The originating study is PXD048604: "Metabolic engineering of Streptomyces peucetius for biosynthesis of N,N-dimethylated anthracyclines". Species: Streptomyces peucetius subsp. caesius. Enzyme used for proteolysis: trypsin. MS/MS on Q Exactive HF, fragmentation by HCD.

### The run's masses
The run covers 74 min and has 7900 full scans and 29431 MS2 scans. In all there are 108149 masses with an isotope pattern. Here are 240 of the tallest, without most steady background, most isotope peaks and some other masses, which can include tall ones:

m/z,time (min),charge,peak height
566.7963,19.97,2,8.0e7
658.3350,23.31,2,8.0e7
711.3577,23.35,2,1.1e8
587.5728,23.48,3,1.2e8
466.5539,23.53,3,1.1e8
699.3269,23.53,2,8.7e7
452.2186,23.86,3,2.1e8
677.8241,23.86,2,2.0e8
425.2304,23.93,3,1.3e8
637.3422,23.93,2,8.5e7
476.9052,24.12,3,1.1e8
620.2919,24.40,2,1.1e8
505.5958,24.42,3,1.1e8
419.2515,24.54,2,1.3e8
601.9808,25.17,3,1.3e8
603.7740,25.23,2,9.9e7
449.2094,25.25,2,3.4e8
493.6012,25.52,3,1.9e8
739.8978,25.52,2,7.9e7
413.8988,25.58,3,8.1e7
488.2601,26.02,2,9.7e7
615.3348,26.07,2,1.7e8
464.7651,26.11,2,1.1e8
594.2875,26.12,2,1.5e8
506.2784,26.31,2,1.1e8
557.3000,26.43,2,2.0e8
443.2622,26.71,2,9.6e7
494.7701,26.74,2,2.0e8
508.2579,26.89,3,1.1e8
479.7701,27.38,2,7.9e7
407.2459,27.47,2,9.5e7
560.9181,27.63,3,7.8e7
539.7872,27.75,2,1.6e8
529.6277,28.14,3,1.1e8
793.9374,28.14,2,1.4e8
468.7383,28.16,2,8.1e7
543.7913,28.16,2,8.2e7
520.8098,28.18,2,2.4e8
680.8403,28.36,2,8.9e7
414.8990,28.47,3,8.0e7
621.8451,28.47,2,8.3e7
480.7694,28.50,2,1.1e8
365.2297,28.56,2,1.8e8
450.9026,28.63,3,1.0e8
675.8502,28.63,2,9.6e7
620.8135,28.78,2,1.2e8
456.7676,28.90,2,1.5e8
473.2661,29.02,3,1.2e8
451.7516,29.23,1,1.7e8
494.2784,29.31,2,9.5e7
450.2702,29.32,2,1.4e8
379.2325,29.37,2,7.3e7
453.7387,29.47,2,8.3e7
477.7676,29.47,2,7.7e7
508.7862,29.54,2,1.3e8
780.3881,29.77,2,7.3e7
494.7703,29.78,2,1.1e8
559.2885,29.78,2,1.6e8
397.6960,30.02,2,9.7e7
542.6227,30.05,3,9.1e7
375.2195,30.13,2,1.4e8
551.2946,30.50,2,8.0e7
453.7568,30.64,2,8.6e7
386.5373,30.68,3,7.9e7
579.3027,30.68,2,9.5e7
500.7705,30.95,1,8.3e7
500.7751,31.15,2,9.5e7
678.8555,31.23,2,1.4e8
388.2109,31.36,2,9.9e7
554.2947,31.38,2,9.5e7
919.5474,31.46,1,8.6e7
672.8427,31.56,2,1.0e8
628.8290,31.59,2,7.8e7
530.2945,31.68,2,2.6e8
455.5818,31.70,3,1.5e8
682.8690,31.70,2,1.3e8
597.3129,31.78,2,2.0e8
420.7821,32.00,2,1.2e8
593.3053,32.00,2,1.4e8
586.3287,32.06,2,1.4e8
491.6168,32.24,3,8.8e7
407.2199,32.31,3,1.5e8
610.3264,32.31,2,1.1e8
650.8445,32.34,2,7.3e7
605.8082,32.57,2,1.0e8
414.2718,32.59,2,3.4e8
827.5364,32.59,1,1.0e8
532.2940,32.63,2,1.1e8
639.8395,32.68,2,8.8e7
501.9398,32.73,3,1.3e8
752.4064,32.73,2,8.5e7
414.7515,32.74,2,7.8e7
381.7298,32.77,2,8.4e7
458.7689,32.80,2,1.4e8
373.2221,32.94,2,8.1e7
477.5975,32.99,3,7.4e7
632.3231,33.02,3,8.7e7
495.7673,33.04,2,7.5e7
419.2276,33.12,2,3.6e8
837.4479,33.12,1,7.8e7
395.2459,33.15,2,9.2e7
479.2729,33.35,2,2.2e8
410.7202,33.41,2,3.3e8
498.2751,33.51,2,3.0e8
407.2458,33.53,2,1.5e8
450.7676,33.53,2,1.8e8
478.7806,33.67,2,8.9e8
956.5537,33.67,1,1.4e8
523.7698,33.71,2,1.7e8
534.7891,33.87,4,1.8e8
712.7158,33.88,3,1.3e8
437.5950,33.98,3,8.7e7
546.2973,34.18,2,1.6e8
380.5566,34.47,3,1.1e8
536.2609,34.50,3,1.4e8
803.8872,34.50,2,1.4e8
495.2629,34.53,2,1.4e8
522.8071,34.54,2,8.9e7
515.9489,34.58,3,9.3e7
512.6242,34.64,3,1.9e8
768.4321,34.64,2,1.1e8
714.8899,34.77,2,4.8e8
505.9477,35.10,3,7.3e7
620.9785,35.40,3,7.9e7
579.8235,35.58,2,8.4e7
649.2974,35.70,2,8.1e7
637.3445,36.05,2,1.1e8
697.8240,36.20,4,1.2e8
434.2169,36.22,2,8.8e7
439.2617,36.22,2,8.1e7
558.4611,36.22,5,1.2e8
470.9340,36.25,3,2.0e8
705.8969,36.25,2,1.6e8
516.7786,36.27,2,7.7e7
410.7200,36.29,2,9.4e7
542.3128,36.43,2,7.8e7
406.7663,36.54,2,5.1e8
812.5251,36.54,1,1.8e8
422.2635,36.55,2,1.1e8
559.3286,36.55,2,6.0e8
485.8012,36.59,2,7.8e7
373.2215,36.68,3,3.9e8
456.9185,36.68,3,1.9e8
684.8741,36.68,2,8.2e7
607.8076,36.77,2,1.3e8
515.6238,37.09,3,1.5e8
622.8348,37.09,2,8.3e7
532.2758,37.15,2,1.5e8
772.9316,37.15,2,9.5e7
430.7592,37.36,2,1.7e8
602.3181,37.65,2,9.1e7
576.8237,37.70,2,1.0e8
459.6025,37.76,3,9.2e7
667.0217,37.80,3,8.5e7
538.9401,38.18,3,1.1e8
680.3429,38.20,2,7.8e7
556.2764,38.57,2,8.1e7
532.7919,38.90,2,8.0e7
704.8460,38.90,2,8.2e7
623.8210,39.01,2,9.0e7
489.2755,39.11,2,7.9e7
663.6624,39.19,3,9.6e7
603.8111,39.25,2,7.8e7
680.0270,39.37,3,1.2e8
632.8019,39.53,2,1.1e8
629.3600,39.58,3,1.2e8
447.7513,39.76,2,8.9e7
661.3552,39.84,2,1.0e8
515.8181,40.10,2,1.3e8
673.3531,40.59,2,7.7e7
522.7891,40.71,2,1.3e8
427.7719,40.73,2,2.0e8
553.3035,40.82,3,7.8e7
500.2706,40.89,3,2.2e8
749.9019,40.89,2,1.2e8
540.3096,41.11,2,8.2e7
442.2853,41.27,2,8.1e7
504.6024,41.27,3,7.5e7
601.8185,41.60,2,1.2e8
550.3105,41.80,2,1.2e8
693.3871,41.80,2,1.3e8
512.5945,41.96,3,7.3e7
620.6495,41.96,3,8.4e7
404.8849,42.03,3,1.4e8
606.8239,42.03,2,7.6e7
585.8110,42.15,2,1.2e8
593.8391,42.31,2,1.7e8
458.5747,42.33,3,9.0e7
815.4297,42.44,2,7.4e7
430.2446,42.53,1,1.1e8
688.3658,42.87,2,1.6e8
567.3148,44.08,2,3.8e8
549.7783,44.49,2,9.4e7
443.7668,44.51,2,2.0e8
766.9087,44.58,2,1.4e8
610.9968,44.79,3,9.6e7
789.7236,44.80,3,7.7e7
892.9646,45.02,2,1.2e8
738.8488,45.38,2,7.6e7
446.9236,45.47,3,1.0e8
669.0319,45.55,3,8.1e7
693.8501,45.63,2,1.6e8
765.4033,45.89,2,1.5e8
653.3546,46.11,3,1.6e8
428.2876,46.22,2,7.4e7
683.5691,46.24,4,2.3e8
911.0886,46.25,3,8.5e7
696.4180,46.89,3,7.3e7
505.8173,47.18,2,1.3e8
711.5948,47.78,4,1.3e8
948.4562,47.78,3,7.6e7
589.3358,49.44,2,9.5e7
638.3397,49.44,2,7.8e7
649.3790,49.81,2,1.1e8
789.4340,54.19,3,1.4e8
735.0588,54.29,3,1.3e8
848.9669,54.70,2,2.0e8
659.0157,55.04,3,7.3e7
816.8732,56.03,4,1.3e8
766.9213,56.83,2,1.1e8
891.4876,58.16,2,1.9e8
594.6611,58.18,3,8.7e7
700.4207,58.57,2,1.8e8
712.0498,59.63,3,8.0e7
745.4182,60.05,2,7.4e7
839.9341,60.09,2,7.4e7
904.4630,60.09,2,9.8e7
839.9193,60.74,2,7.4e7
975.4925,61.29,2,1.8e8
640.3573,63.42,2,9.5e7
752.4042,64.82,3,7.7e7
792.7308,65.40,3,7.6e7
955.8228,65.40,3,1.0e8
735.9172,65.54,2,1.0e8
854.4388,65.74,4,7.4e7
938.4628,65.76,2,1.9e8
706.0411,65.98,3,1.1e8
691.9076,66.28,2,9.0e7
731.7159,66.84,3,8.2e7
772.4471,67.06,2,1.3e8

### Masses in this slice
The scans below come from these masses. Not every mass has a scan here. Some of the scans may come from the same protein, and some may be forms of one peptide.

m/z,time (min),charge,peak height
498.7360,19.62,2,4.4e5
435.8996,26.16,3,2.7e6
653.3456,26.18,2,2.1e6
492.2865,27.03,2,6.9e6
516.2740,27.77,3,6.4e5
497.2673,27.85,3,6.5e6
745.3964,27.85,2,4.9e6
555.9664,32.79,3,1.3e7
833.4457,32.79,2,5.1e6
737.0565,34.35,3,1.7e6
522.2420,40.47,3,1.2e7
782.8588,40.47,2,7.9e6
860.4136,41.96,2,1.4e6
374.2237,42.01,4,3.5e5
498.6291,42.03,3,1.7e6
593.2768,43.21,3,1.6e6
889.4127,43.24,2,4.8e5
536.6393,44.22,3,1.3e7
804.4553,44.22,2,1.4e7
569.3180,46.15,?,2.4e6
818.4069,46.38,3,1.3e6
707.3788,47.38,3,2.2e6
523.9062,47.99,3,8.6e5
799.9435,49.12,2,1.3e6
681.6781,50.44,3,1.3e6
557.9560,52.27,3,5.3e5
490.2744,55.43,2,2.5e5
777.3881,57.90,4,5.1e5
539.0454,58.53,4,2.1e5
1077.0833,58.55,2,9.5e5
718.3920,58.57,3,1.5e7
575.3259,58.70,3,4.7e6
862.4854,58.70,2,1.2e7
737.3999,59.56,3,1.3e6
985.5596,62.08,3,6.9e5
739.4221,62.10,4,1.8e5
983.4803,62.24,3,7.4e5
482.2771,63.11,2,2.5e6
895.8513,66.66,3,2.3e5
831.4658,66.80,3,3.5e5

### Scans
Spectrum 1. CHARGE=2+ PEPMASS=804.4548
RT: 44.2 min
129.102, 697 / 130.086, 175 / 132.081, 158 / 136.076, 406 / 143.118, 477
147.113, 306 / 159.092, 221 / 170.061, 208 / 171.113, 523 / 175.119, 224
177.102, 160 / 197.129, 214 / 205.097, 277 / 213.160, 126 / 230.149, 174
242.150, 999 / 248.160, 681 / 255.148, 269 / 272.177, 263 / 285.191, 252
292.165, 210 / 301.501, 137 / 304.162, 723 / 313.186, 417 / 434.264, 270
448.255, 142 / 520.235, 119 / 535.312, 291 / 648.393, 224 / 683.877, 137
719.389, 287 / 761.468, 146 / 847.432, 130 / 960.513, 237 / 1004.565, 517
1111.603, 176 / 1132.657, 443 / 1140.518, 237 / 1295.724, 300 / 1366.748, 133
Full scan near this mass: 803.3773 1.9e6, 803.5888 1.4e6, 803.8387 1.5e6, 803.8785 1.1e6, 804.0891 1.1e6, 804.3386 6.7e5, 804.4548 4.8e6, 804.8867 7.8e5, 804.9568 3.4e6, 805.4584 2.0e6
Rank 1: GLAAYKDQILTSVTK [firm]
Annotation: 129.102 y1-H2O | 130.086 y1-NH3 | 136.076 imm(Y) | 143.118 a2 | 147.113 y1 | 171.113 b2 | 230.149 y2-H2O | 242.150 b3 | 248.160 y2 | 285.191 a4 | 292.165 internal YK | 313.186 b4 | 434.264 y4 | 535.312 y5 | 648.393 y6 | 683.877 y12^2 | 719.389 y13^2 | 761.468 y7 | 847.432 b8 | 960.513 b9 | 1004.565 y9 | 1132.657 y10 | 1295.724 y11 | 1366.748 y12

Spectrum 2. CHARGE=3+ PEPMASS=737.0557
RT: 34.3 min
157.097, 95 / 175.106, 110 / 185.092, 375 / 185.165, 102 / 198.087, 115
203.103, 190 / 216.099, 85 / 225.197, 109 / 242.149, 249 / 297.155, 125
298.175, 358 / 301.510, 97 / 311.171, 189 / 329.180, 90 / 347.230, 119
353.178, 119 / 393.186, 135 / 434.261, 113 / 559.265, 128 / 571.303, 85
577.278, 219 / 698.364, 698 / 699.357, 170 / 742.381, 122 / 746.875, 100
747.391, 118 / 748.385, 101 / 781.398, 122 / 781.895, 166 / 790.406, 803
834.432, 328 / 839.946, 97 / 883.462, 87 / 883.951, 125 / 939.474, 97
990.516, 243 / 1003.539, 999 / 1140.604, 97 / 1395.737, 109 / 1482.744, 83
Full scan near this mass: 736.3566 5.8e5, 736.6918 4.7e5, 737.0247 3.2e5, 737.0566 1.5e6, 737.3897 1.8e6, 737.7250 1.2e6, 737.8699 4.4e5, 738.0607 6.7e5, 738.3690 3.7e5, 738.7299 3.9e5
Rank 1: TTLQSVPSPGTHPASGSAVSSLK [good]
Annotation: 175.106 a2 | 185.092 b2-H2O | 198.087 internal QS-H2O | 203.103 b2 | 216.099 internal QS | 242.149 internal LQ | 298.175 b3-H2O | 311.171 internal LQS-H2O | 329.180 internal LQS | 347.230 y3 | 393.186 internal PGTH | 434.261 y4 | 577.278 internal PSPGTH | 698.364 y15^2 | 781.398 y17-H2O^2 | 781.895 y17-NH3^2 | 790.406 y17^2 | 839.946 y18^2 | 883.462 y19^2 | 1003.539 y11 | 1140.604 y12 | 1395.737 y15 | 1482.744 y16

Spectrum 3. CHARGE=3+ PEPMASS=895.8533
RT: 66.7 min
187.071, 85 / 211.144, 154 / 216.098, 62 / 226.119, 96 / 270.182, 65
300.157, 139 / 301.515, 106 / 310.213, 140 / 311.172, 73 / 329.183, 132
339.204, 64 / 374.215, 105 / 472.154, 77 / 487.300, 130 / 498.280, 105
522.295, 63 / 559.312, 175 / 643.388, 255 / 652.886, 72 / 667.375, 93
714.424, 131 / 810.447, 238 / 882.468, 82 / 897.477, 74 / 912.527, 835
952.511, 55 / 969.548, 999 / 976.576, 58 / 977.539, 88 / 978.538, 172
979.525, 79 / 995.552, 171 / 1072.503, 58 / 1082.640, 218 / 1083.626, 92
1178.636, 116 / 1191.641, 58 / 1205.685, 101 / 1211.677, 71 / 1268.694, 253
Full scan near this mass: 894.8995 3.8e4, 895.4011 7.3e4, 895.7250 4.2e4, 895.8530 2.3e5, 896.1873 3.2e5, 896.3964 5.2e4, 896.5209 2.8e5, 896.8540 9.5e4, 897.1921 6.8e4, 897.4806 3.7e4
Rank 1: QSLPLATGNLPIVLGELGPTAGVIGAAR [firm]
Annotation: 187.071 internal GE | 211.144 internal LP | 216.098 b2 | 270.182 internal VLG | 300.157 internal LGE | 310.213 internal PIV | 311.172 b3-H2O | 329.183 b3 | 374.215 y4 | 487.300 y5 | 522.295 b5-NH3 | 643.388 y7 | 714.424 y8 | 882.468 b9 | 912.527 y10 | 969.548 y11 | 977.539 b10-H2O | 995.552 b10 | 1082.640 y12 | 1205.685 b12 | 1211.677 y13 | 1268.694 y14

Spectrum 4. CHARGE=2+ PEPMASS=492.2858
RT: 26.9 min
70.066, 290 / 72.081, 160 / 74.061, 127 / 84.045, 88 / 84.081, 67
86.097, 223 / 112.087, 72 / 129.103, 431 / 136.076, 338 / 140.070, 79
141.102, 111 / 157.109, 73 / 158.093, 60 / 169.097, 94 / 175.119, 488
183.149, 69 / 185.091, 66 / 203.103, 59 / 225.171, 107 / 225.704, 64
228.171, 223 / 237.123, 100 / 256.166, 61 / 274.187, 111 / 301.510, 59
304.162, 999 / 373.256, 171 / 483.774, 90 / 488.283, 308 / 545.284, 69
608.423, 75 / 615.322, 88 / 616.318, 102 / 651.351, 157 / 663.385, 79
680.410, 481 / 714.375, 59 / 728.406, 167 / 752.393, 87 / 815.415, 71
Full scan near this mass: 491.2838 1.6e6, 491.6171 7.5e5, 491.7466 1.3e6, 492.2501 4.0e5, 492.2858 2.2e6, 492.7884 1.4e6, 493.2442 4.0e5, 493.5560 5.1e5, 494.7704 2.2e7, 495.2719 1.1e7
Rank 1: RLPVVDER [good]
Annotation: 70.066 imm(P) | 72.081 imm(V) | 84.045 imm(E-H2O) | 86.097 imm(L/I) | 112.087 imm(R-NH3) | 157.109 y1-H2O | 158.093 y1-NH3 | 175.119 y1 | 274.187 b5-H2O^2 | 304.162 y2 | 483.774 prec-NH3^2 | 663.385 b6-NH3 | 680.410 b6 | 714.375 y6

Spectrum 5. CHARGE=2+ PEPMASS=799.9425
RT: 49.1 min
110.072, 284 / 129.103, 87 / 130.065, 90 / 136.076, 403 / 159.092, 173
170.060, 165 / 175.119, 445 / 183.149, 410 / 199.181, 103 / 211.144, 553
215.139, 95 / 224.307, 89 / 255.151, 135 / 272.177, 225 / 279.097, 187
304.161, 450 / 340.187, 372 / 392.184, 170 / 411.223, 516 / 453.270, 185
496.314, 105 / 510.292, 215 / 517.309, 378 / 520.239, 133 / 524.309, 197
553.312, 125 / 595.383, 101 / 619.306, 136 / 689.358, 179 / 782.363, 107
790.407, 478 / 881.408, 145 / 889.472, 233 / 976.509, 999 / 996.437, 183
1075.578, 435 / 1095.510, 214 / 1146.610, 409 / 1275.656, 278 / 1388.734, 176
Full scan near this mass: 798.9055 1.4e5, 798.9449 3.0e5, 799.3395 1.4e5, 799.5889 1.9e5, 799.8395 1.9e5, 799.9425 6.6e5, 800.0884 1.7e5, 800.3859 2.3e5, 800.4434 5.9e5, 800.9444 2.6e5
Rank 1: LPLEAVSVTGDTGLAR [firm]
Annotation: 175.119 y1 | 183.149 a2 | 211.144 b2 | 340.187 internal PLE | 411.223 internal PLEA | 453.270 b4 | 496.314 a5 | 510.292 internal PLEAV | 517.309 y5 | 524.309 b5 | 689.358 y7 | 790.407 y8 | 889.472 y9 | 976.509 y10 | 1075.578 y11 | 1146.610 y12 | 1275.656 y13 | 1388.734 y14

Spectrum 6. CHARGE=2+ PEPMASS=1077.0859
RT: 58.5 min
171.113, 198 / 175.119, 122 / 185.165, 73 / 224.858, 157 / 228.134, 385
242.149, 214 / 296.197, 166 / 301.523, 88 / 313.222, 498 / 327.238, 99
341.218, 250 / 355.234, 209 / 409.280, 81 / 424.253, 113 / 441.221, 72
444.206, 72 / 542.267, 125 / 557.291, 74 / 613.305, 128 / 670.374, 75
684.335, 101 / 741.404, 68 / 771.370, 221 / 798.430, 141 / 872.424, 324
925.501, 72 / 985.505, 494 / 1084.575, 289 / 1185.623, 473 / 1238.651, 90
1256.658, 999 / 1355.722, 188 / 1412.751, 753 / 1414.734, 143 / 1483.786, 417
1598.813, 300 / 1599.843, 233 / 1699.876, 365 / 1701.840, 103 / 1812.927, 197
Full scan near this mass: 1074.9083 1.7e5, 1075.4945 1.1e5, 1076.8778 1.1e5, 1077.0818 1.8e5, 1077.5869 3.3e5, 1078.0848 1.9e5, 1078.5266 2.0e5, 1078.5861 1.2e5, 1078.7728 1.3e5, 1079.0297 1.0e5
Rank 1: VAGILTDAGVATVITSAATHER [firm]
Annotation: 171.113 b2 | 175.119 y1 | 228.134 b3 | 242.149 internal AGI | 313.222 a4 | 341.218 b4 | 355.234 internal AGIL | 441.221 y3 | 542.267 y4 | 613.305 y5 | 670.374 b7 | 771.370 y7 | 798.430 b9 | 872.424 y8 | 925.501 b20^2 | 985.505 y9 | 1084.575 y10 | 1185.623 y11 | 1238.651 y12-H2O | 1256.658 y12 | 1355.722 y13 | 1412.751 y14 | 1483.786 y15 | 1598.813 y16

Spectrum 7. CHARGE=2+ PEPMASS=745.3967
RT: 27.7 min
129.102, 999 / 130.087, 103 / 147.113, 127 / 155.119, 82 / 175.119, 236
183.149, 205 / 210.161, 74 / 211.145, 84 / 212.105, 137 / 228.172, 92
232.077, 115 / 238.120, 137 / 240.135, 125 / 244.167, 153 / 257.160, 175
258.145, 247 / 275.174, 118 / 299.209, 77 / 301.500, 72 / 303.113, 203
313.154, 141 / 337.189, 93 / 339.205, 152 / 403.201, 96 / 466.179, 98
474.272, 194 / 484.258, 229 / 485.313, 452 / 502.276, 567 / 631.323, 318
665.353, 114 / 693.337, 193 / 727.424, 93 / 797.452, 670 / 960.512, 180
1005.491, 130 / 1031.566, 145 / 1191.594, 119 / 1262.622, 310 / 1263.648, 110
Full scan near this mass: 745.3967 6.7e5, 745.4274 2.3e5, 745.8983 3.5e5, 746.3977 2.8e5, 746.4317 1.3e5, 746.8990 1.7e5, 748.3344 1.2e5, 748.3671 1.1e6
Rank 1: KVAC(cam)AYPNTPLQK [firm]
Annotation: 129.102 y1-H2O | 130.087 y1-NH3 | 147.113 y1 | 210.161 b2-H2O | 211.145 b2-NH3 | 228.172 b2 | 257.160 y2-H2O | 258.145 y2-NH3 | 275.174 y2 | 299.209 b3 | 303.113 internal AC(cam)A | 313.154 internal PNT | 339.205 internal PLQ | 466.179 internal AC(cam)AY | 485.313 y4 | 693.337 b6 | 797.452 y7 | 960.512 y8 | 1005.491 b9 | 1031.566 y9 | 1191.594 y10 | 1262.622 y11

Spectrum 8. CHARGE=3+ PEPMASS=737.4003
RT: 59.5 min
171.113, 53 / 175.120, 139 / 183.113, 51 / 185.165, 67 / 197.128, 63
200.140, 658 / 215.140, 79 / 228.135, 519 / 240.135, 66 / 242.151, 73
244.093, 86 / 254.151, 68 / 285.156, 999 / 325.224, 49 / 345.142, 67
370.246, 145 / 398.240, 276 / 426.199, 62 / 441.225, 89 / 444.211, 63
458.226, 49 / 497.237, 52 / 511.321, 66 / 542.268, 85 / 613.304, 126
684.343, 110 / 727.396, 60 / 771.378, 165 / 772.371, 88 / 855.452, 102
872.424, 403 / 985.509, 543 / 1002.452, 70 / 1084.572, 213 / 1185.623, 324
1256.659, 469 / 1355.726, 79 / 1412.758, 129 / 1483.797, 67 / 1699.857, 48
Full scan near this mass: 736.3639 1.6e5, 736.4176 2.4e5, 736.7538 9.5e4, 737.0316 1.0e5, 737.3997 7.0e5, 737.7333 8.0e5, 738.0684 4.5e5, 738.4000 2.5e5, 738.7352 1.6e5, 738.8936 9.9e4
Relative to scan 6, this peptide measures about 57.02 Da heavier. Shared peaks include scan 6's y8, y9, y10, y11, y12, y13, y14 and y15. Shifted by that mass: scan 6's b2 to 228.135, b3 to 285.156, b4 to 398.240, b7 to 727.396, b9 to 855.452.
Rank 1: (cam)-VAGILTDAGVATVITSAATHER [fair]
Annotation: 171.113 internal GI | 175.120 y1 | 197.128 internal LT-H2O | 200.140 a2 | 215.140 internal LT | 228.135 b2 | 242.151 internal AGI | 244.093 internal DAG | 285.156 b3 | 345.142 internal TDAG | 370.246 a4 | 398.240 b4 | 441.225 y3 | 511.321 b5 | 542.268 y4 | 613.304 y5 | 684.343 y6 | 727.396 b7 | 771.378 y7 | 855.452 b9 | 872.424 y8 | 985.509 y9 | 1084.572 y10 | 1185.623 y11 | 1256.659 y12 | 1355.726 y13 | 1412.758 y14 | 1483.797 y15 | 1699.857 y17

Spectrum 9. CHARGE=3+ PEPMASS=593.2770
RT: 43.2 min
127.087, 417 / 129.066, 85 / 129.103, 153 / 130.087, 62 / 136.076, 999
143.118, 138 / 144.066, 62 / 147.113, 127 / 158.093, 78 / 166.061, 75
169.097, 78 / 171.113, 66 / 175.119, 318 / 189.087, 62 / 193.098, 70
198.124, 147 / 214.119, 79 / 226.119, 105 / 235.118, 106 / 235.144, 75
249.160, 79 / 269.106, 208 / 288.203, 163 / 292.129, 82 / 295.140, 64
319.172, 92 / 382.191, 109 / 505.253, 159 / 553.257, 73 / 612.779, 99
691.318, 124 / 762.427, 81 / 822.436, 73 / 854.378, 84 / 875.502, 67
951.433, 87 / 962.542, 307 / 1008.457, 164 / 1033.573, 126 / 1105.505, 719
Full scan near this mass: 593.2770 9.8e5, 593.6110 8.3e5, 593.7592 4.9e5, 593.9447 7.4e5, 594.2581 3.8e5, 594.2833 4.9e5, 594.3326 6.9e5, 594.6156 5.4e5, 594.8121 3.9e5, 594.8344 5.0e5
Rank 1: AGYLMHPGPYGEWGSR [firm]
Annotation: 129.066 b2 | 136.076 imm(Y) | 158.093 y1-NH3 | 175.119 y1 | 235.118 internal HP | 269.106 internal MH | 292.129 b3 | 319.172 y3 | 382.191 internal LMH | 505.253 y4 | 553.257 y10^2 | 612.779 y11-H2O^2 | 691.318 y6 | 854.378 y7 | 951.433 y8 | 1008.457 y9 | 1105.505 y10

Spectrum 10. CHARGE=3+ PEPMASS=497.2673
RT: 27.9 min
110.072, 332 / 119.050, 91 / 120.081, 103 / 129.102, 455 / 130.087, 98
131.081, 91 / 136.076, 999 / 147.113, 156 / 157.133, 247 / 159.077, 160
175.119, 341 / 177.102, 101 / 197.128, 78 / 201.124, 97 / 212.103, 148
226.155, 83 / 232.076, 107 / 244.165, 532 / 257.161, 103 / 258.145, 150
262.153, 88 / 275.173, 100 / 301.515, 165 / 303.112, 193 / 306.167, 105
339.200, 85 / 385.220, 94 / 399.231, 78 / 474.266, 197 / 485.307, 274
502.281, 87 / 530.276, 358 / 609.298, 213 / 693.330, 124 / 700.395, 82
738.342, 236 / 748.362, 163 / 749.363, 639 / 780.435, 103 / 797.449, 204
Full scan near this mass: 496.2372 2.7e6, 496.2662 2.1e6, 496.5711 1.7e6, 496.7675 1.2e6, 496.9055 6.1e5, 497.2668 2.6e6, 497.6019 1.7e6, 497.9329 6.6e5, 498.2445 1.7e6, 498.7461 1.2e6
The same neutral mass as scan 7, at another charge and at about the same time. Recurring here: that scan's b6, y1, y2, y4 and y7.
Rank 1: KVAC(cam)AYPNTPLQK [firm]
Annotation: 129.102 y1-H2O | 130.087 y1-NH3 | 136.076 imm(Y) | 147.113 y1 | 257.161 y2-H2O | 258.145 y2-NH3 | 275.173 y2 | 303.112 internal AC(cam)A | 339.200 internal PLQ | 399.231 y7^2 | 485.307 y4 | 502.281 a5 | 530.276 b5 | 693.330 b6 | 700.395 y6 | 780.435 y7-NH3 | 797.449 y7

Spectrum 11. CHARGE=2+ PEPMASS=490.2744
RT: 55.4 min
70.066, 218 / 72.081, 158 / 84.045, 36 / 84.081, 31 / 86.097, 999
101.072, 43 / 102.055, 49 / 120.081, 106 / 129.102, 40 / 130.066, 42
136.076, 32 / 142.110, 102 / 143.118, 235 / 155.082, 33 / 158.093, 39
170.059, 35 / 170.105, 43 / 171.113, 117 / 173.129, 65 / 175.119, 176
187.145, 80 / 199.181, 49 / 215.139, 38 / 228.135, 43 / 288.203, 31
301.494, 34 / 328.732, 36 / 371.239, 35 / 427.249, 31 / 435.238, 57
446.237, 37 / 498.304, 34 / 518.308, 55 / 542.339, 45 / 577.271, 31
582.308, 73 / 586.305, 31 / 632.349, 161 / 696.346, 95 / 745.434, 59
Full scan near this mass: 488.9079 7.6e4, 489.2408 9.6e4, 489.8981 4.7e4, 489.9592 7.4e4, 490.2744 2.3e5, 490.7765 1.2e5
Rank 1: GLINFLM(ox)R [good]; alternatively GLINYLMR [speculative]
More than one sequence is compatible with the scan.
Annotation, taking the likeliest candidate: 86.097 imm(L/I) | 120.081 imm(F) | 143.118 a2 | 158.093 y1-NH3 | 171.113 b2 | 175.119 y1 | 228.135 internal IN | 371.239 y3-CH4SO | 435.238 y3 | 518.308 y4-CH4SO | 582.308 y4 | 632.349 y5-CH4SO | 696.346 y5 | 745.434 y6-CH4SO

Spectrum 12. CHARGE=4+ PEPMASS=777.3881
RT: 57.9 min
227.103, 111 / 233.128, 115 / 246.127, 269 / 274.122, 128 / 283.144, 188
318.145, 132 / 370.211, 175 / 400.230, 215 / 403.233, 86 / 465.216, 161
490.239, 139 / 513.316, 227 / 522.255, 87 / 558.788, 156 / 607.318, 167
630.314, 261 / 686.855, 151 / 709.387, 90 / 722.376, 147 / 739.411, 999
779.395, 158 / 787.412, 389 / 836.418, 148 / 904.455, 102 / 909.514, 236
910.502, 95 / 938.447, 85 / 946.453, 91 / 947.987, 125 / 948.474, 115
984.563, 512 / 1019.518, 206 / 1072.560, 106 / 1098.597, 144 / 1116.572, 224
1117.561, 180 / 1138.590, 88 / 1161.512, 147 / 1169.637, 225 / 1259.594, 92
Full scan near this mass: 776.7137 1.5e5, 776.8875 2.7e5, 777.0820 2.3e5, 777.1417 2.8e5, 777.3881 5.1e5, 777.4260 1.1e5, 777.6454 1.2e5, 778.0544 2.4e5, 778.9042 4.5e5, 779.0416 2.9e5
Rank 1: RAFDLGVTHFDLANNYGPPPGSAELNFGK at M+2 [good]
Annotation: 233.128 y4^2 | 318.145 internal YGP | 490.239 b4 | 558.788 y11^2 | 607.318 y12^2 | 630.314 b11^2 | 686.855 b12^2 | 722.376 b13^2 | 779.395 b14^2 | 836.418 b15^2 | 904.455 y9-H2O | 946.453 b17^2 | 1019.518 y10 | 1116.572 y11

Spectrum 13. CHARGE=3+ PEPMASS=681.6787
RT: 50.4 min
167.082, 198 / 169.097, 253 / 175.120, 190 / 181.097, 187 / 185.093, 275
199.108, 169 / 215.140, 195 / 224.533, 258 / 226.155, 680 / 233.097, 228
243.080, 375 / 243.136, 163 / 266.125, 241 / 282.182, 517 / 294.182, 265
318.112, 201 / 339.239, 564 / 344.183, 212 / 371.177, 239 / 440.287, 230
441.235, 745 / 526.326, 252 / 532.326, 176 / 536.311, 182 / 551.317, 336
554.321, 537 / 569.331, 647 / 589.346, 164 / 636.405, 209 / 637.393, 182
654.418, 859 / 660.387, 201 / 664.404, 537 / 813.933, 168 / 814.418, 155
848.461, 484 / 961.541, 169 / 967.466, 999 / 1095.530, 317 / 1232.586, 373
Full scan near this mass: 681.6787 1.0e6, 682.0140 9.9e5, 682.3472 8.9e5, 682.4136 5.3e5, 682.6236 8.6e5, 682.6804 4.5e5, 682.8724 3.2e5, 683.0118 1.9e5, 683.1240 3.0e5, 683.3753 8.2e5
Rank 1: EMGVPALIHQPSYSMINR [good]
Annotation: 175.120 y1 | 233.097 a2 | 243.080 b2-H2O | 282.182 internal PAL | 318.112 b3 | 532.326 internal PALIH | 660.387 internal PALIHQ | 813.933 y14^2 | 967.466 y8 | 1095.530 y9 | 1232.586 y10

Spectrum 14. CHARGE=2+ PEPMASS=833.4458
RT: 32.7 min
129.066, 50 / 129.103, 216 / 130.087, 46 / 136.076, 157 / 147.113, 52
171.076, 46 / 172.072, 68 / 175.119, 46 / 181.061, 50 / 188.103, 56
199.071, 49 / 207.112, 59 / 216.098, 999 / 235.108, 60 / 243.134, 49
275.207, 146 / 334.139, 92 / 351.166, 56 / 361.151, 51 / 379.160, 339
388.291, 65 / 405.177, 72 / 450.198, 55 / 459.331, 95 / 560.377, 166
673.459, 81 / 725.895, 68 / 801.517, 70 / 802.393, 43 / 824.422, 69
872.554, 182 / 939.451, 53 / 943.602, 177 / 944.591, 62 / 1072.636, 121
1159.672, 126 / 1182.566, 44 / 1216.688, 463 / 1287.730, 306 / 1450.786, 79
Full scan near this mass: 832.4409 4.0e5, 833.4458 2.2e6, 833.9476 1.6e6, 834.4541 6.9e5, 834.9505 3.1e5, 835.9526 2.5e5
Rank 1: TNYAGSEAAQITAIKK [firm]
Annotation: 129.066 internal AG | 129.103 y1-H2O | 130.087 y1-NH3 | 136.076 imm(Y) | 147.113 y1 | 188.103 a2 | 199.071 b2-NH3 | 207.112 internal YA-CO | 216.098 b2 | 235.108 internal YA | 275.207 y2 | 351.166 a3 | 361.151 b3-H2O | 379.160 b3 | 388.291 y3 | 450.198 b4 | 459.331 y4 | 560.377 y5 | 673.459 y6 | 725.895 y14^2 | 801.517 y7 | 872.554 y8 | 943.602 y9 | 1072.636 y10 | 1159.672 y11 | 1216.688 y12 | 1287.730 y13 | 1450.786 y14

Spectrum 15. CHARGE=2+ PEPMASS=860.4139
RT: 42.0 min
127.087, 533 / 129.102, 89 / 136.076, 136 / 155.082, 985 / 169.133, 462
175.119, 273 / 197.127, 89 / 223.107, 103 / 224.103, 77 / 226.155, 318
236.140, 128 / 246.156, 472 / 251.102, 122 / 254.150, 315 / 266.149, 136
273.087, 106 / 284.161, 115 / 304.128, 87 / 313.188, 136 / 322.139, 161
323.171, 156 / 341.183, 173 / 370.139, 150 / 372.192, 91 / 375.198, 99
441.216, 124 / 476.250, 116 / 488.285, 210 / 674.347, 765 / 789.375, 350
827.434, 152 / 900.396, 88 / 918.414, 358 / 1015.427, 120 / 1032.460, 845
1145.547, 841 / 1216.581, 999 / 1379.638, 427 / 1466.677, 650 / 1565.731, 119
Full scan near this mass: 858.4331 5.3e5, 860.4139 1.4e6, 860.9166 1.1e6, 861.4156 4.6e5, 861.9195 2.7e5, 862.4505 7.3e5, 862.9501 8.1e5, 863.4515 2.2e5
Rank 1: GPVSYALNEDGELEAR [firm]
Annotation: 127.087 a2 | 136.076 imm(Y) | 155.082 b2 | 169.133 internal PV-CO | 175.119 y1 | 197.127 internal PV | 223.107 internal SY-CO | 226.155 a3 | 236.140 b3-H2O | 246.156 y2 | 251.102 internal SY | 254.150 b3 | 266.149 internal PVS-H2O | 284.161 internal PVS | 304.128 internal SYA-H2O | 313.188 a4 | 322.139 internal SYA | 323.171 b4-H2O | 341.183 b4 | 375.198 y3 | 488.285 y4 | 674.347 y6 | 789.375 y7 | 918.414 y8 | 1015.427 y9-NH3 | 1032.460 y9 | 1145.547 y10 | 1216.581 y11 | 1379.638 y12 | 1466.677 y13 | 1565.731 y14

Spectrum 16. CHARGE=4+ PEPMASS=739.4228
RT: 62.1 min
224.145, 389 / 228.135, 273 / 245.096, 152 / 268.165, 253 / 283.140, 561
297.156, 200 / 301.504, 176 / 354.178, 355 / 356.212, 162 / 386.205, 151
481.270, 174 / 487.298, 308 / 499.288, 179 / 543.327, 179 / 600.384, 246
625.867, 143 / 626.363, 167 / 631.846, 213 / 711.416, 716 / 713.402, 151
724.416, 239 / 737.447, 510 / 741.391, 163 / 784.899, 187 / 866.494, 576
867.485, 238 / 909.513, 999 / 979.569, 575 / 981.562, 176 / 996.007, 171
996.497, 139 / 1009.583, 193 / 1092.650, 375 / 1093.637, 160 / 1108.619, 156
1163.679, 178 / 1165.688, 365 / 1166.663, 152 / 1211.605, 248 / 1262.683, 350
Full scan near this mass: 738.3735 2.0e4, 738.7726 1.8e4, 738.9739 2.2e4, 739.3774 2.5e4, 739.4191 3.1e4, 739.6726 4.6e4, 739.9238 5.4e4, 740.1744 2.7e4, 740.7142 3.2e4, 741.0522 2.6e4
Rank 1: KGNILQVAGQVGFLPAVPGQAPTPAGPTLR [good]
Annotation: 228.135 internal VAG | 268.165 internal PAV | 283.140 b3-NH3 | 297.156 internal QAP | 354.178 internal PGQA | 356.212 y7^2 | 543.327 y5 | 631.846 y13^2 | 711.416 y7 | 713.402 b14^2 | 909.513 y9 | 1009.583 b10 | 1108.619 y11 | 1165.688 b12 | 1262.683 y13

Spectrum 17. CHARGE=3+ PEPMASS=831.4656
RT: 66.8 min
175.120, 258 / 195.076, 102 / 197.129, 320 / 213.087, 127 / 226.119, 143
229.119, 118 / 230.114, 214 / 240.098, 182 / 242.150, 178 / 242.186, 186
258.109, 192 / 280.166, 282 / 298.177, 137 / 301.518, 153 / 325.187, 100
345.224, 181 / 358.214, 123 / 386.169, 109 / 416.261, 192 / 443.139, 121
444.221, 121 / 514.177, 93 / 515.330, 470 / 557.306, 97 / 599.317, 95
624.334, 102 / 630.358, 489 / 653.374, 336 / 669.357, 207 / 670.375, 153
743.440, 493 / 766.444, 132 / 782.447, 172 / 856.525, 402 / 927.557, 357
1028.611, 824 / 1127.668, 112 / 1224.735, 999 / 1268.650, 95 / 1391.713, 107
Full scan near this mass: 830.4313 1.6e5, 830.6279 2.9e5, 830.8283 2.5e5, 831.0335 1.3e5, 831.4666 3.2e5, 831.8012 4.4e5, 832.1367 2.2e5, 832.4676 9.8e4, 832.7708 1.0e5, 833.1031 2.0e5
Rank 1: AAVEQGLLTQEQPVTALLDVAGIR [firm]
Annotation: 175.120 y1 | 197.129 internal PV | 226.119 internal QP | 229.119 internal VE | 230.114 internal TQ | 240.098 internal EQ-H2O | 242.150 b3 | 258.109 internal EQ | 280.166 internal PVT-H2O | 298.177 internal PVT | 325.187 internal QPV | 345.224 y3 | 386.169 internal QEQ | 416.261 y4 | 515.330 y5 | 630.358 y6 | 669.357 b7 | 743.440 y7 | 782.447 b8 | 856.525 y8 | 927.557 y9 | 1028.611 y10 | 1224.735 y12 | 1268.650 b12

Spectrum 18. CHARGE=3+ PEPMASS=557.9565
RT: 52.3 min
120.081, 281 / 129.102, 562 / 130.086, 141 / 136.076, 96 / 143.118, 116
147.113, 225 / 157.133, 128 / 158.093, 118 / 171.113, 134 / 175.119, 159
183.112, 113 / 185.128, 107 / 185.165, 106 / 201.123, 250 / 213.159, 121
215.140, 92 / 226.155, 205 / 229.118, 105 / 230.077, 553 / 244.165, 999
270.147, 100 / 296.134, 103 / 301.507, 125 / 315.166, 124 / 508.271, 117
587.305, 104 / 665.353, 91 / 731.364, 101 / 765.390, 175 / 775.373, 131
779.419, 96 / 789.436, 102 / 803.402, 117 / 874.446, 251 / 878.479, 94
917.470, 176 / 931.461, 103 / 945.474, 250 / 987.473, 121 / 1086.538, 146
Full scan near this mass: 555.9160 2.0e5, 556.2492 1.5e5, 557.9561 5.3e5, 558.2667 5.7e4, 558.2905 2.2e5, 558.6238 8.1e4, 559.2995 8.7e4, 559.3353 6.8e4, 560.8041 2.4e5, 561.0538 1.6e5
Rank 1: GGDLGVTGHIGW(diox)FVPK [good]
Annotation: 120.081 imm(F) | 129.102 y1-H2O | 130.086 y1-NH3 | 147.113 y1 | 226.155 y2-H2O | 230.077 b3 | 244.165 y2 | 296.134 internal TGH | 315.166 internal GVTG | 508.271 y8^2 | 587.305 y10^2 | 665.353 y12^2 | 765.390 y6 | 878.479 y7

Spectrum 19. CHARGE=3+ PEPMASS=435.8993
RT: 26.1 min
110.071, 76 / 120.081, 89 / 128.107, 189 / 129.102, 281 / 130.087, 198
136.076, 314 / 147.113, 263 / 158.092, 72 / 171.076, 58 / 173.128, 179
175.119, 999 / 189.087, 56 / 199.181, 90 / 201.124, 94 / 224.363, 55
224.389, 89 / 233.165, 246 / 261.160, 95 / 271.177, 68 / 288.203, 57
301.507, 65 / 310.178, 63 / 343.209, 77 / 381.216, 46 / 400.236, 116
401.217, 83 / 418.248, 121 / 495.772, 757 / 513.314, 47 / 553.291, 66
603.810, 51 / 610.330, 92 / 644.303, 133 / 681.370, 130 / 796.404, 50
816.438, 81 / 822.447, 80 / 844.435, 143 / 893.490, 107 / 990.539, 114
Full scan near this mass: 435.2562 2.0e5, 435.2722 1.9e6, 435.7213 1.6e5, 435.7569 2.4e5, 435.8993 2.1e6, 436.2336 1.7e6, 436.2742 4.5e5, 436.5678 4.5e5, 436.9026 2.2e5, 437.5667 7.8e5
Rank 1: VTDPAGRVEAYK [firm]
Annotation: 129.102 y1-H2O | 130.087 y1-NH3 | 136.076 imm(Y) | 147.113 y1 | 173.128 a2 | 201.124 b2 | 310.178 y2 | 381.216 y3 | 495.772 y9^2 | 553.291 y10^2 | 603.810 y11^2 | 610.330 internal PAGRVE | 822.447 y7 | 893.490 y8 | 990.539 y9

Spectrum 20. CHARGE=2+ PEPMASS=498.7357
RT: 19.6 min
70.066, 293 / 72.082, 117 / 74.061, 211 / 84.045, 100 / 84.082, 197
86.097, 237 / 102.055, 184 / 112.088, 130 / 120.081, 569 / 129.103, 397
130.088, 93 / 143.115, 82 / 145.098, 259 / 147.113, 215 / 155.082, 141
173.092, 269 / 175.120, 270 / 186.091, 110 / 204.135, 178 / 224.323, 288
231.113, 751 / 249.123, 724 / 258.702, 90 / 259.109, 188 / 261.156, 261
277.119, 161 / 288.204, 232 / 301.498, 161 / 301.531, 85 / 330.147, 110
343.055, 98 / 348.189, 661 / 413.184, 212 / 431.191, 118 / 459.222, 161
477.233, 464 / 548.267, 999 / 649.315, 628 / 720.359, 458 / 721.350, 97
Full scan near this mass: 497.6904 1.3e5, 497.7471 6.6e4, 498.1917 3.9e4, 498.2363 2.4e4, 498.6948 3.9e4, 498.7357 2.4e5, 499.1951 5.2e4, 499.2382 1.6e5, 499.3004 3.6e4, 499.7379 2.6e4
Rank 1: EFATAESGGK [firm]
Annotation: 74.061 imm(T) | 84.045 imm(E-H2O) | 84.082 imm(K-NH3) | 102.055 a1 | 120.081 imm(F) | 129.103 y1-H2O | 130.088 y1-NH3 | 145.098 internal AT-CO | 147.113 y1 | 155.082 internal AT-H2O | 173.092 internal AT | 204.135 y2 | 249.123 a2 | 259.109 b2-H2O | 261.156 y3 | 277.119 b2 | 330.147 b3-H2O | 348.189 y4 | 431.191 b4-H2O | 459.222 y5-H2O | 477.233 y5 | 548.267 y6 | 649.315 y7 | 720.359 y8

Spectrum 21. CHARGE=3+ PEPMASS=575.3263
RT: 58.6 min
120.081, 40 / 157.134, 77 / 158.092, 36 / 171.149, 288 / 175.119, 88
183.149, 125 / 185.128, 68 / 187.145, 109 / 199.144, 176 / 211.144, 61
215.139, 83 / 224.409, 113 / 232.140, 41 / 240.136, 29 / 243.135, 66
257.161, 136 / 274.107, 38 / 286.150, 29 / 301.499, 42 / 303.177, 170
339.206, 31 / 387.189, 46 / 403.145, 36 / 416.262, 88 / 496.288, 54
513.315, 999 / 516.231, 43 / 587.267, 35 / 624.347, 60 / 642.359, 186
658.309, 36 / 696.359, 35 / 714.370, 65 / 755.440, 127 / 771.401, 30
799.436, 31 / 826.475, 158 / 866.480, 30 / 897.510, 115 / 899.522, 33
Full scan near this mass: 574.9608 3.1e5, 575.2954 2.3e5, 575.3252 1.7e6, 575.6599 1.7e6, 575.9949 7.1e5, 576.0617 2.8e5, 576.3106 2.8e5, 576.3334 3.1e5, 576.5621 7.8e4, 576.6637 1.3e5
Rank 1: VVLTGDELAALEPIAGR [firm]
Annotation: 157.134 internal LA-CO | 158.092 y1-NH3 | 171.149 a2 | 175.119 y1 | 183.149 internal PI-CO | 185.128 internal LA | 187.145 internal LT-CO | 199.144 b2 | 211.144 internal PI | 215.139 internal LT | 232.140 y2 | 243.135 internal EL | 257.161 y5^2 | 286.150 y3-NH3 | 303.177 y3 | 387.189 internal LTGD | 403.145 internal TGDE | 416.262 y4 | 496.288 y5-NH3 | 513.315 y5 | 624.347 y6-H2O | 642.359 y6 | 696.359 b7-H2O | 714.370 b7 | 755.440 y7 | 826.475 y8 | 897.510 y9

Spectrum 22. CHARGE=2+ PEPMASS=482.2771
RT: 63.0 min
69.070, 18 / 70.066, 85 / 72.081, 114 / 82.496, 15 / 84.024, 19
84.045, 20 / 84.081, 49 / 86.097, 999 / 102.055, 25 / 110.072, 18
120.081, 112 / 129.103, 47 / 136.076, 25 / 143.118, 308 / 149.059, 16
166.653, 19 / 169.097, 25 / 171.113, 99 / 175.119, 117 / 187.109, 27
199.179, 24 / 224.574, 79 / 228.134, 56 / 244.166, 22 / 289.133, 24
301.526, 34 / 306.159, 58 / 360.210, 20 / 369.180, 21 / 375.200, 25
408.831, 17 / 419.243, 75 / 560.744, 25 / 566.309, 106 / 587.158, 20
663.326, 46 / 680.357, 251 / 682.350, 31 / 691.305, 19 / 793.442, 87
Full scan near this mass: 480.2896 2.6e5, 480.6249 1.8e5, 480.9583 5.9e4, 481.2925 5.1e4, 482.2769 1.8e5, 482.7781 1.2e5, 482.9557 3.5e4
Compared with scan 11, this peptide measures about 15.99 Da lighter. Shared peaks include scan 11's b2 and y1. Moved by the same mass: that scan's y3 to 419.243, y4 to 566.309, y5 to 680.357.
Rank 1: GLINFLMR [firm]
Annotation: 86.097 imm(L/I) | 120.081 imm(F) | 143.118 a2 | 171.113 b2 | 175.119 y1 | 228.134 internal IN | 289.133 y2-NH3 | 306.159 y2 | 375.200 internal INF | 419.243 y3 | 566.309 y4 | 663.326 y5-NH3 | 680.357 y5 | 793.442 y6

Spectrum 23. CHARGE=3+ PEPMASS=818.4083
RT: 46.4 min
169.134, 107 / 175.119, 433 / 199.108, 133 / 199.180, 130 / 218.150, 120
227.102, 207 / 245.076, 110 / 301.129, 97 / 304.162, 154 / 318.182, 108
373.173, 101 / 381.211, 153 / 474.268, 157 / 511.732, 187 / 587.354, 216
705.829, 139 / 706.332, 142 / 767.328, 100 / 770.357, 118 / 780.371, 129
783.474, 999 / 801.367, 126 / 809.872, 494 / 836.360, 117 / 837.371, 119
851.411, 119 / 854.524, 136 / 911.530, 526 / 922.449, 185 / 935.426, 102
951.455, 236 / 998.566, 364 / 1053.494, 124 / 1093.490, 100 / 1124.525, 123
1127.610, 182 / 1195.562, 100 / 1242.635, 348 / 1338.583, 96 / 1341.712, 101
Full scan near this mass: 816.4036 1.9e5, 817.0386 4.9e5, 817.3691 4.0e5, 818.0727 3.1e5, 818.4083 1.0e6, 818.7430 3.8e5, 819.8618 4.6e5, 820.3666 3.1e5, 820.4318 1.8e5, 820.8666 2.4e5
Rank 1: QSHDGELSVSAVDESGAPVLAVER at M+1 [firm]
Annotation: 175.119 y1 | 245.076 internal DE | 304.162 y2 | 373.173 internal SAVD | 474.268 y4 | 511.732 b10-H2O^2 | 587.354 y5 | 767.328 b7 | 783.474 y7 | 836.360 b8-H2O | 911.530 y9 | 935.426 b9-H2O | 998.566 y10 | 1093.490 b11-H2O | 1127.610 y11 | 1242.635 y12 | 1341.712 y13

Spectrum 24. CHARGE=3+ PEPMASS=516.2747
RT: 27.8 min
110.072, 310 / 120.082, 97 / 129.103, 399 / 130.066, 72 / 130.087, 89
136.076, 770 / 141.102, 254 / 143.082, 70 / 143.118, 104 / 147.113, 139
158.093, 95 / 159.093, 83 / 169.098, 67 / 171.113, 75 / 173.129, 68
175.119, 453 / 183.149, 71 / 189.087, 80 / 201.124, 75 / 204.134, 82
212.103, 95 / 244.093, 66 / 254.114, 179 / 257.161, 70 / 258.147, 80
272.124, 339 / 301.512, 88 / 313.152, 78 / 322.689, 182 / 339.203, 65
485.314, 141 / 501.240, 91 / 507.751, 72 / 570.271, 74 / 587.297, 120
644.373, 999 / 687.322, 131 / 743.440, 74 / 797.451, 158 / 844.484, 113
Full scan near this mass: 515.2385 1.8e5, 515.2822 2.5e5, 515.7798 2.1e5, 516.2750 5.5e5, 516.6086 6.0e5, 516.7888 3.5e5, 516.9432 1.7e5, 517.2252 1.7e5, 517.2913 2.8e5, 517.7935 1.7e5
Rank 1: (cam)-KVAC(cam)AYPNTPLQK [speculative]; alternatively K(cam)VAC(cam)AYPNTPLQK [speculative]
The site of the modification is ambiguous.
Annotation, taking the likeliest candidate: 129.103 y1-H2O | 130.087 y1-NH3 | 136.076 imm(Y) | 147.113 y1 | 257.161 y2-H2O | 258.147 y2-NH3 | 313.152 internal PNT | 339.203 b3-NH3 | 485.314 y4 | 570.271 b5-NH3 | 587.297 b5 | 797.451 y7

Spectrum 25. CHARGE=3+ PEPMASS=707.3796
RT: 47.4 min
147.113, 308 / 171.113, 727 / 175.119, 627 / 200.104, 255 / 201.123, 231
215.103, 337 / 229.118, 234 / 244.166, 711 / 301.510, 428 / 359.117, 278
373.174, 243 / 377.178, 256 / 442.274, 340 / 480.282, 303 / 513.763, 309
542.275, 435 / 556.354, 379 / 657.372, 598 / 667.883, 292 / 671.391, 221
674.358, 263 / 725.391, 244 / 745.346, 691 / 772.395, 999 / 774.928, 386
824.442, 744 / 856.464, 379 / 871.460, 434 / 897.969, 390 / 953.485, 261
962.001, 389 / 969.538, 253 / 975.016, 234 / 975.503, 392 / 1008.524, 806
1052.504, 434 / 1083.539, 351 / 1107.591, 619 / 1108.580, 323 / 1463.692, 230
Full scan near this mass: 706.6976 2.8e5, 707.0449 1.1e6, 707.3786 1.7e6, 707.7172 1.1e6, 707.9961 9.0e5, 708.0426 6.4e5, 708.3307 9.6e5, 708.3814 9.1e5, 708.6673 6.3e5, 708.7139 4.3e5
Rank 1: no reliable match

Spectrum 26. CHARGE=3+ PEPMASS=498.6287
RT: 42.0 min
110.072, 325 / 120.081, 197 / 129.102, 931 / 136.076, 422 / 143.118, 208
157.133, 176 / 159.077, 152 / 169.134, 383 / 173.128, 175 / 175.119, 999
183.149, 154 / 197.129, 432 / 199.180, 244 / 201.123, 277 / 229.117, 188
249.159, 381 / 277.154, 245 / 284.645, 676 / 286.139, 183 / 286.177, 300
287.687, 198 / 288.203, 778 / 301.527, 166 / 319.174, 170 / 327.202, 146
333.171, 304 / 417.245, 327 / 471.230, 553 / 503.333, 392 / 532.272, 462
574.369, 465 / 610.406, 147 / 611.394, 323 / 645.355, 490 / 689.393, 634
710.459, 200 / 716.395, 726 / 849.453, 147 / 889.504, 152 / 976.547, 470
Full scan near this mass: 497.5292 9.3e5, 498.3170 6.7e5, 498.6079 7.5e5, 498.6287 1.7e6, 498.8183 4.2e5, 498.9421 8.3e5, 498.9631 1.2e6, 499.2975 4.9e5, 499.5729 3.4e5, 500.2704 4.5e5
Rank 1: KYLLSSLDASLKR [firm]
Annotation: 136.076 imm(Y) | 175.119 y1 | 287.687 y5^2 | 503.333 y4 | 574.369 y5 | 689.393 y6 | 889.504 y8 | 976.547 y9
Looks chimeric with: ADRQPPLALDELR (3+, m/z 498.61): 288.203 y2 | 417.245 y3 | 471.230 b4 | 532.272 y4 | 645.355 y5 | 716.395 y6 | 849.453 b8

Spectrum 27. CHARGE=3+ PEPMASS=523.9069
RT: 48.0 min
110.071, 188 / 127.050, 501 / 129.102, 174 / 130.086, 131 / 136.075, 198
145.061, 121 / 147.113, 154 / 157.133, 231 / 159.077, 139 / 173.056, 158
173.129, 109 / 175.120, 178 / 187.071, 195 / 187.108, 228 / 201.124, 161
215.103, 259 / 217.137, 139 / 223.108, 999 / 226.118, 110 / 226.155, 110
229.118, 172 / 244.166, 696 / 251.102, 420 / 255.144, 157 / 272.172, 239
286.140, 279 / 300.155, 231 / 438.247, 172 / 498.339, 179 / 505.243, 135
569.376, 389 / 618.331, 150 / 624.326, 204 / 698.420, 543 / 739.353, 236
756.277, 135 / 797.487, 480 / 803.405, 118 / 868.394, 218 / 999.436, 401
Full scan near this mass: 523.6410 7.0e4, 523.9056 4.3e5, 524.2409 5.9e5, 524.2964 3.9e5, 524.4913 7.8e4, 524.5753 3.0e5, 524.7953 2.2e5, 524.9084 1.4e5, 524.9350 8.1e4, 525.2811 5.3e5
Rank 1: GDVDAIMEDWGHPK [firm]
Annotation: 110.071 imm(H) | 129.102 y1-H2O | 130.086 y1-NH3 | 145.061 a2 | 147.113 y1 | 173.056 b2 | 226.155 y2-H2O | 244.166 y2 | 286.140 internal VDA | 300.155 internal DAI | 438.247 y4 | 624.326 y5 | 739.353 y6 | 868.394 y7 | 999.436 y8
Looks chimeric with: SYVEALLPR (2+, m/z 524.30): 175.120 y1 | 251.102 b2 | 272.172 y2 | 498.339 y4 | 569.376 y5 | 698.420 y6 | 797.487 y7

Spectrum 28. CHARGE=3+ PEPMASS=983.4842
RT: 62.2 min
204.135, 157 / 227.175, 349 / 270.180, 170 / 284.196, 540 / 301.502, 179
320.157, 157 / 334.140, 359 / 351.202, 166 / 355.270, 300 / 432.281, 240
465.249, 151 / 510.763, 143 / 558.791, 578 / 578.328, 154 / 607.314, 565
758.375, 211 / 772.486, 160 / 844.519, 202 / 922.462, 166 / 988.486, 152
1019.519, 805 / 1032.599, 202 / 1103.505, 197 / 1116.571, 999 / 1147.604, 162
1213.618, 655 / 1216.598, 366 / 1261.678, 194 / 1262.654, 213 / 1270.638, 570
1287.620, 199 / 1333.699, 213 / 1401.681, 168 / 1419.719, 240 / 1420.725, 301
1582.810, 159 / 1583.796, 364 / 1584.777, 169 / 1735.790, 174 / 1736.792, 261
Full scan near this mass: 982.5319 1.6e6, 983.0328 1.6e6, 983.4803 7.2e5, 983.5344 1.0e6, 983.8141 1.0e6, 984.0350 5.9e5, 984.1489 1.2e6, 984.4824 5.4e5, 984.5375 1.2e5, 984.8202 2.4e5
Rank 1: AFDLGVTHFDLANNYGPPPGSAELNFGK [firm]
Annotation: 204.135 y2 | 270.180 internal LGV | 334.140 b3 | 351.202 y3 | 465.249 y4 | 558.791 y11^2 | 578.328 y5 | 607.314 y12^2 | 758.375 b14^2 | 922.462 y9 | 988.486 b9 | 1019.519 y10 | 1103.505 b10 | 1116.571 y11 | 1213.618 y12 | 1216.598 b11 | 1270.638 y13 | 1287.620 b12 | 1401.681 b13 | 1735.790 b16 | 1736.792 b16 iso1

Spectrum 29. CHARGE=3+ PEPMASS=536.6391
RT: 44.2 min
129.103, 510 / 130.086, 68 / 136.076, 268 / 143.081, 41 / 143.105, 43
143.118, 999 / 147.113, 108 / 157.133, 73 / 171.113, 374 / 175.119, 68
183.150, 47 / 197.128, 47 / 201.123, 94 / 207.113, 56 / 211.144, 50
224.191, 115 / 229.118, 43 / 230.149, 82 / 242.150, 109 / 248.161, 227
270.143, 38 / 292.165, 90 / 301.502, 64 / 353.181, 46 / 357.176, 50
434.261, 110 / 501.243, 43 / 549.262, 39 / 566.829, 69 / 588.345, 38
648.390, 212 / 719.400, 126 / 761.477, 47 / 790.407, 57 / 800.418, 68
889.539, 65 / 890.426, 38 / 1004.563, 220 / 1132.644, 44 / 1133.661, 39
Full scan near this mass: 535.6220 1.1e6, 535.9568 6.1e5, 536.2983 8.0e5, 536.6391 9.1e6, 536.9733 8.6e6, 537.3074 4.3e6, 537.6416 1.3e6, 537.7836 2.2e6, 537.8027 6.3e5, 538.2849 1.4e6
Same neutral mass as scan 1, at another charge and at about the same time. The peaks in common include that scan's b3, y1, y2, y4, y6, y7, y9 and y13^2.
Rank 1: GLAAYKDQILTSVTK [firm]
Annotation: 129.103 y1-H2O | 130.086 y1-NH3 | 136.076 imm(Y) | 143.081 internal AA | 143.118 a2 | 147.113 y1 | 171.113 b2 | 201.123 internal VT | 230.149 y2-H2O | 242.150 b3 | 248.161 y2 | 292.165 internal YK | 357.176 internal DQI | 434.261 y4 | 566.829 y10^2 | 648.390 y6 | 719.400 y13^2 | 761.477 y7 | 889.539 y8 | 1004.563 y9

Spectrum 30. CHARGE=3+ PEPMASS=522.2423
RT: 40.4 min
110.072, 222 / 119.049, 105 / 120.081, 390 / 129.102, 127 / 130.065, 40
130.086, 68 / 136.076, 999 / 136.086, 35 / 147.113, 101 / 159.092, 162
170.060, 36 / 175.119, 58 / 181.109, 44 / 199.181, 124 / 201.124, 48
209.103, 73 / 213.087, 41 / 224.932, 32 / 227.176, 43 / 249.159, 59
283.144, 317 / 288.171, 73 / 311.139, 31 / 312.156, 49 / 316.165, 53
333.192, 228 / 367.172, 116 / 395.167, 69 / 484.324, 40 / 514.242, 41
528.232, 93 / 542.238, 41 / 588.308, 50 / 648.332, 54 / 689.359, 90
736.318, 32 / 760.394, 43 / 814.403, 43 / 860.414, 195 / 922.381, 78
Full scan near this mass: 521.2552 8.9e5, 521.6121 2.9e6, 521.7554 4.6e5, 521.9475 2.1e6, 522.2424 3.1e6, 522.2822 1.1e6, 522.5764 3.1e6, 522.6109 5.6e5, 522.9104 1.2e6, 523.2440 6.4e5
Rank 1: YFADAHPDVTDWK [good]
Annotation: 110.072 imm(H) | 120.081 imm(F) | 129.102 y1-H2O | 130.086 y1-NH3 | 136.076 imm(Y) | 147.113 y1 | 159.092 imm(W) | 181.109 internal AH-CO | 201.124 internal VT | 209.103 internal AH | 213.087 internal PD | 283.144 a2 | 311.139 b2 | 312.156 internal PDV | 316.165 y2-NH3 | 333.192 y2 | 395.167 internal ADAH | 528.232 internal PDVTD | 648.332 y5 | 860.414 y7

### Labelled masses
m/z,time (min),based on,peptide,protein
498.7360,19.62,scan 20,EFATAESGGK,ABC transporter substrate-binding protein (A0ABY6IB75)
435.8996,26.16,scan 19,VTDPAGRVEAYK,-
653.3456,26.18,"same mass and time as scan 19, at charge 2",VTDPAGRVEAYK,-
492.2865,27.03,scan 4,RLPVVDER,-
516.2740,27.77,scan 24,(cam)-KVAC(cam)AYPNTPLQK (only a guess),"ABC transporter substrate-binding protein (A0ABY6IB75), if the peptide is right"
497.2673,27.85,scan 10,KVAC(cam)AYPNTPLQK,ABC transporter substrate-binding protein (A0ABY6IB75)
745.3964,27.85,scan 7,KVAC(cam)AYPNTPLQK,ABC transporter substrate-binding protein (A0ABY6IB75)
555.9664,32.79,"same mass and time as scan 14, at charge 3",TNYAGSEAAQITAIKK,ABC transporter substrate-binding protein (A0ABY6IB75)
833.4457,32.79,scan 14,TNYAGSEAAQITAIKK,ABC transporter substrate-binding protein (A0ABY6IB75)
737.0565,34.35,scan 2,TTLQSVPSPGTHPASGSAVSSLK,-
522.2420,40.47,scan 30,YFADAHPDVTDWK,ABC transporter substrate-binding protein (A0ABY6IB75)
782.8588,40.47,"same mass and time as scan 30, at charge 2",YFADAHPDVTDWK,ABC transporter substrate-binding protein (A0ABY6IB75)
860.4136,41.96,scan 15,GPVSYALNEDGELEAR,-
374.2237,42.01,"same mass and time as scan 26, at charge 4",KYLLSSLDASLKR,mgrA
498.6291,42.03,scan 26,KYLLSSLDASLKR,mgrA
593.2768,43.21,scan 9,AGYLMHPGPYGEWGSR,mgrA
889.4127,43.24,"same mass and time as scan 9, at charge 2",AGYLMHPGPYGEWGSR,mgrA
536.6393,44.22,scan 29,GLAAYKDQILTSVTK,-
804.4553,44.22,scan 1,GLAAYKDQILTSVTK,-
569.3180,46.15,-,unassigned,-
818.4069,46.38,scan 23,QSHDGELSVSAVDESGAPVLAVER at M+1,-
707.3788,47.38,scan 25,unassigned,-
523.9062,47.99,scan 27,GDVDAIMEDWGHPK,ABC transporter substrate-binding protein (A0ABY6IB75)
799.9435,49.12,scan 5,LPLEAVSVTGDTGLAR,-
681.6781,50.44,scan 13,EMGVPALIHQPSYSMINR,mgrA
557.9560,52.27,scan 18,GGDLGVTGHIGW(diox)FVPK,ABC transporter substrate-binding protein (A0ABY6IB75)
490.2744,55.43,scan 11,GLINFLM(ox)R,-
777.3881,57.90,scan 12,RAFDLGVTHFDLANNYGPPPGSAELNFGK at M+2,mgrA
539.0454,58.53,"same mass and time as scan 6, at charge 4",VAGILTDAGVATVITSAATHER,-
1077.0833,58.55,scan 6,VAGILTDAGVATVITSAATHER,-
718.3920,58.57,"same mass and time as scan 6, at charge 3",VAGILTDAGVATVITSAATHER,-
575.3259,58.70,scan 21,VVLTGDELAALEPIAGR,-
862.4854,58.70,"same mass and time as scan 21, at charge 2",VVLTGDELAALEPIAGR,-
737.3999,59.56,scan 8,(cam)-VAGILTDAGVATVITSAATHER (uncertain),-
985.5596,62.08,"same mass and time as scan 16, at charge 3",KGNILQVAGQVGFLPAVPGQAPTPAGPTLR,-
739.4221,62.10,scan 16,KGNILQVAGQVGFLPAVPGQAPTPAGPTLR,-
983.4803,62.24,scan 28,AFDLGVTHFDLANNYGPPPGSAELNFGK,mgrA
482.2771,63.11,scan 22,GLINFLMR,-
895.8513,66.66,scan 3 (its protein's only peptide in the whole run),QSLPLATGNLPIVLGELGPTAGVIGAAR,ROK family transcriptional regulator (A0ABY6IF00) (rests on one peptide)
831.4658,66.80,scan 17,AAVEQGLLTQEQPVTALLDVAGIR,-

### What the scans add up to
- Scans 7, 10, 14, 18, 20, 27 and 30: 6 peptides of ABC transporter substrate-binding protein (OGH68_22465, A0ABY6IB75). These scans cover residues 92-105, 120-148, 156-165, 192-207 and 249-261 of its 324 residues. Scan 24 may belong here too.
- Scans 9, 12, 13, 26 and 28: 5 peptides of L-glyceraldehyde 3-phosphate reductase (mgrA, A0ABY6IAX9). These scans cover residues 55-83, 102-130 and 188-205 of its 345 residues.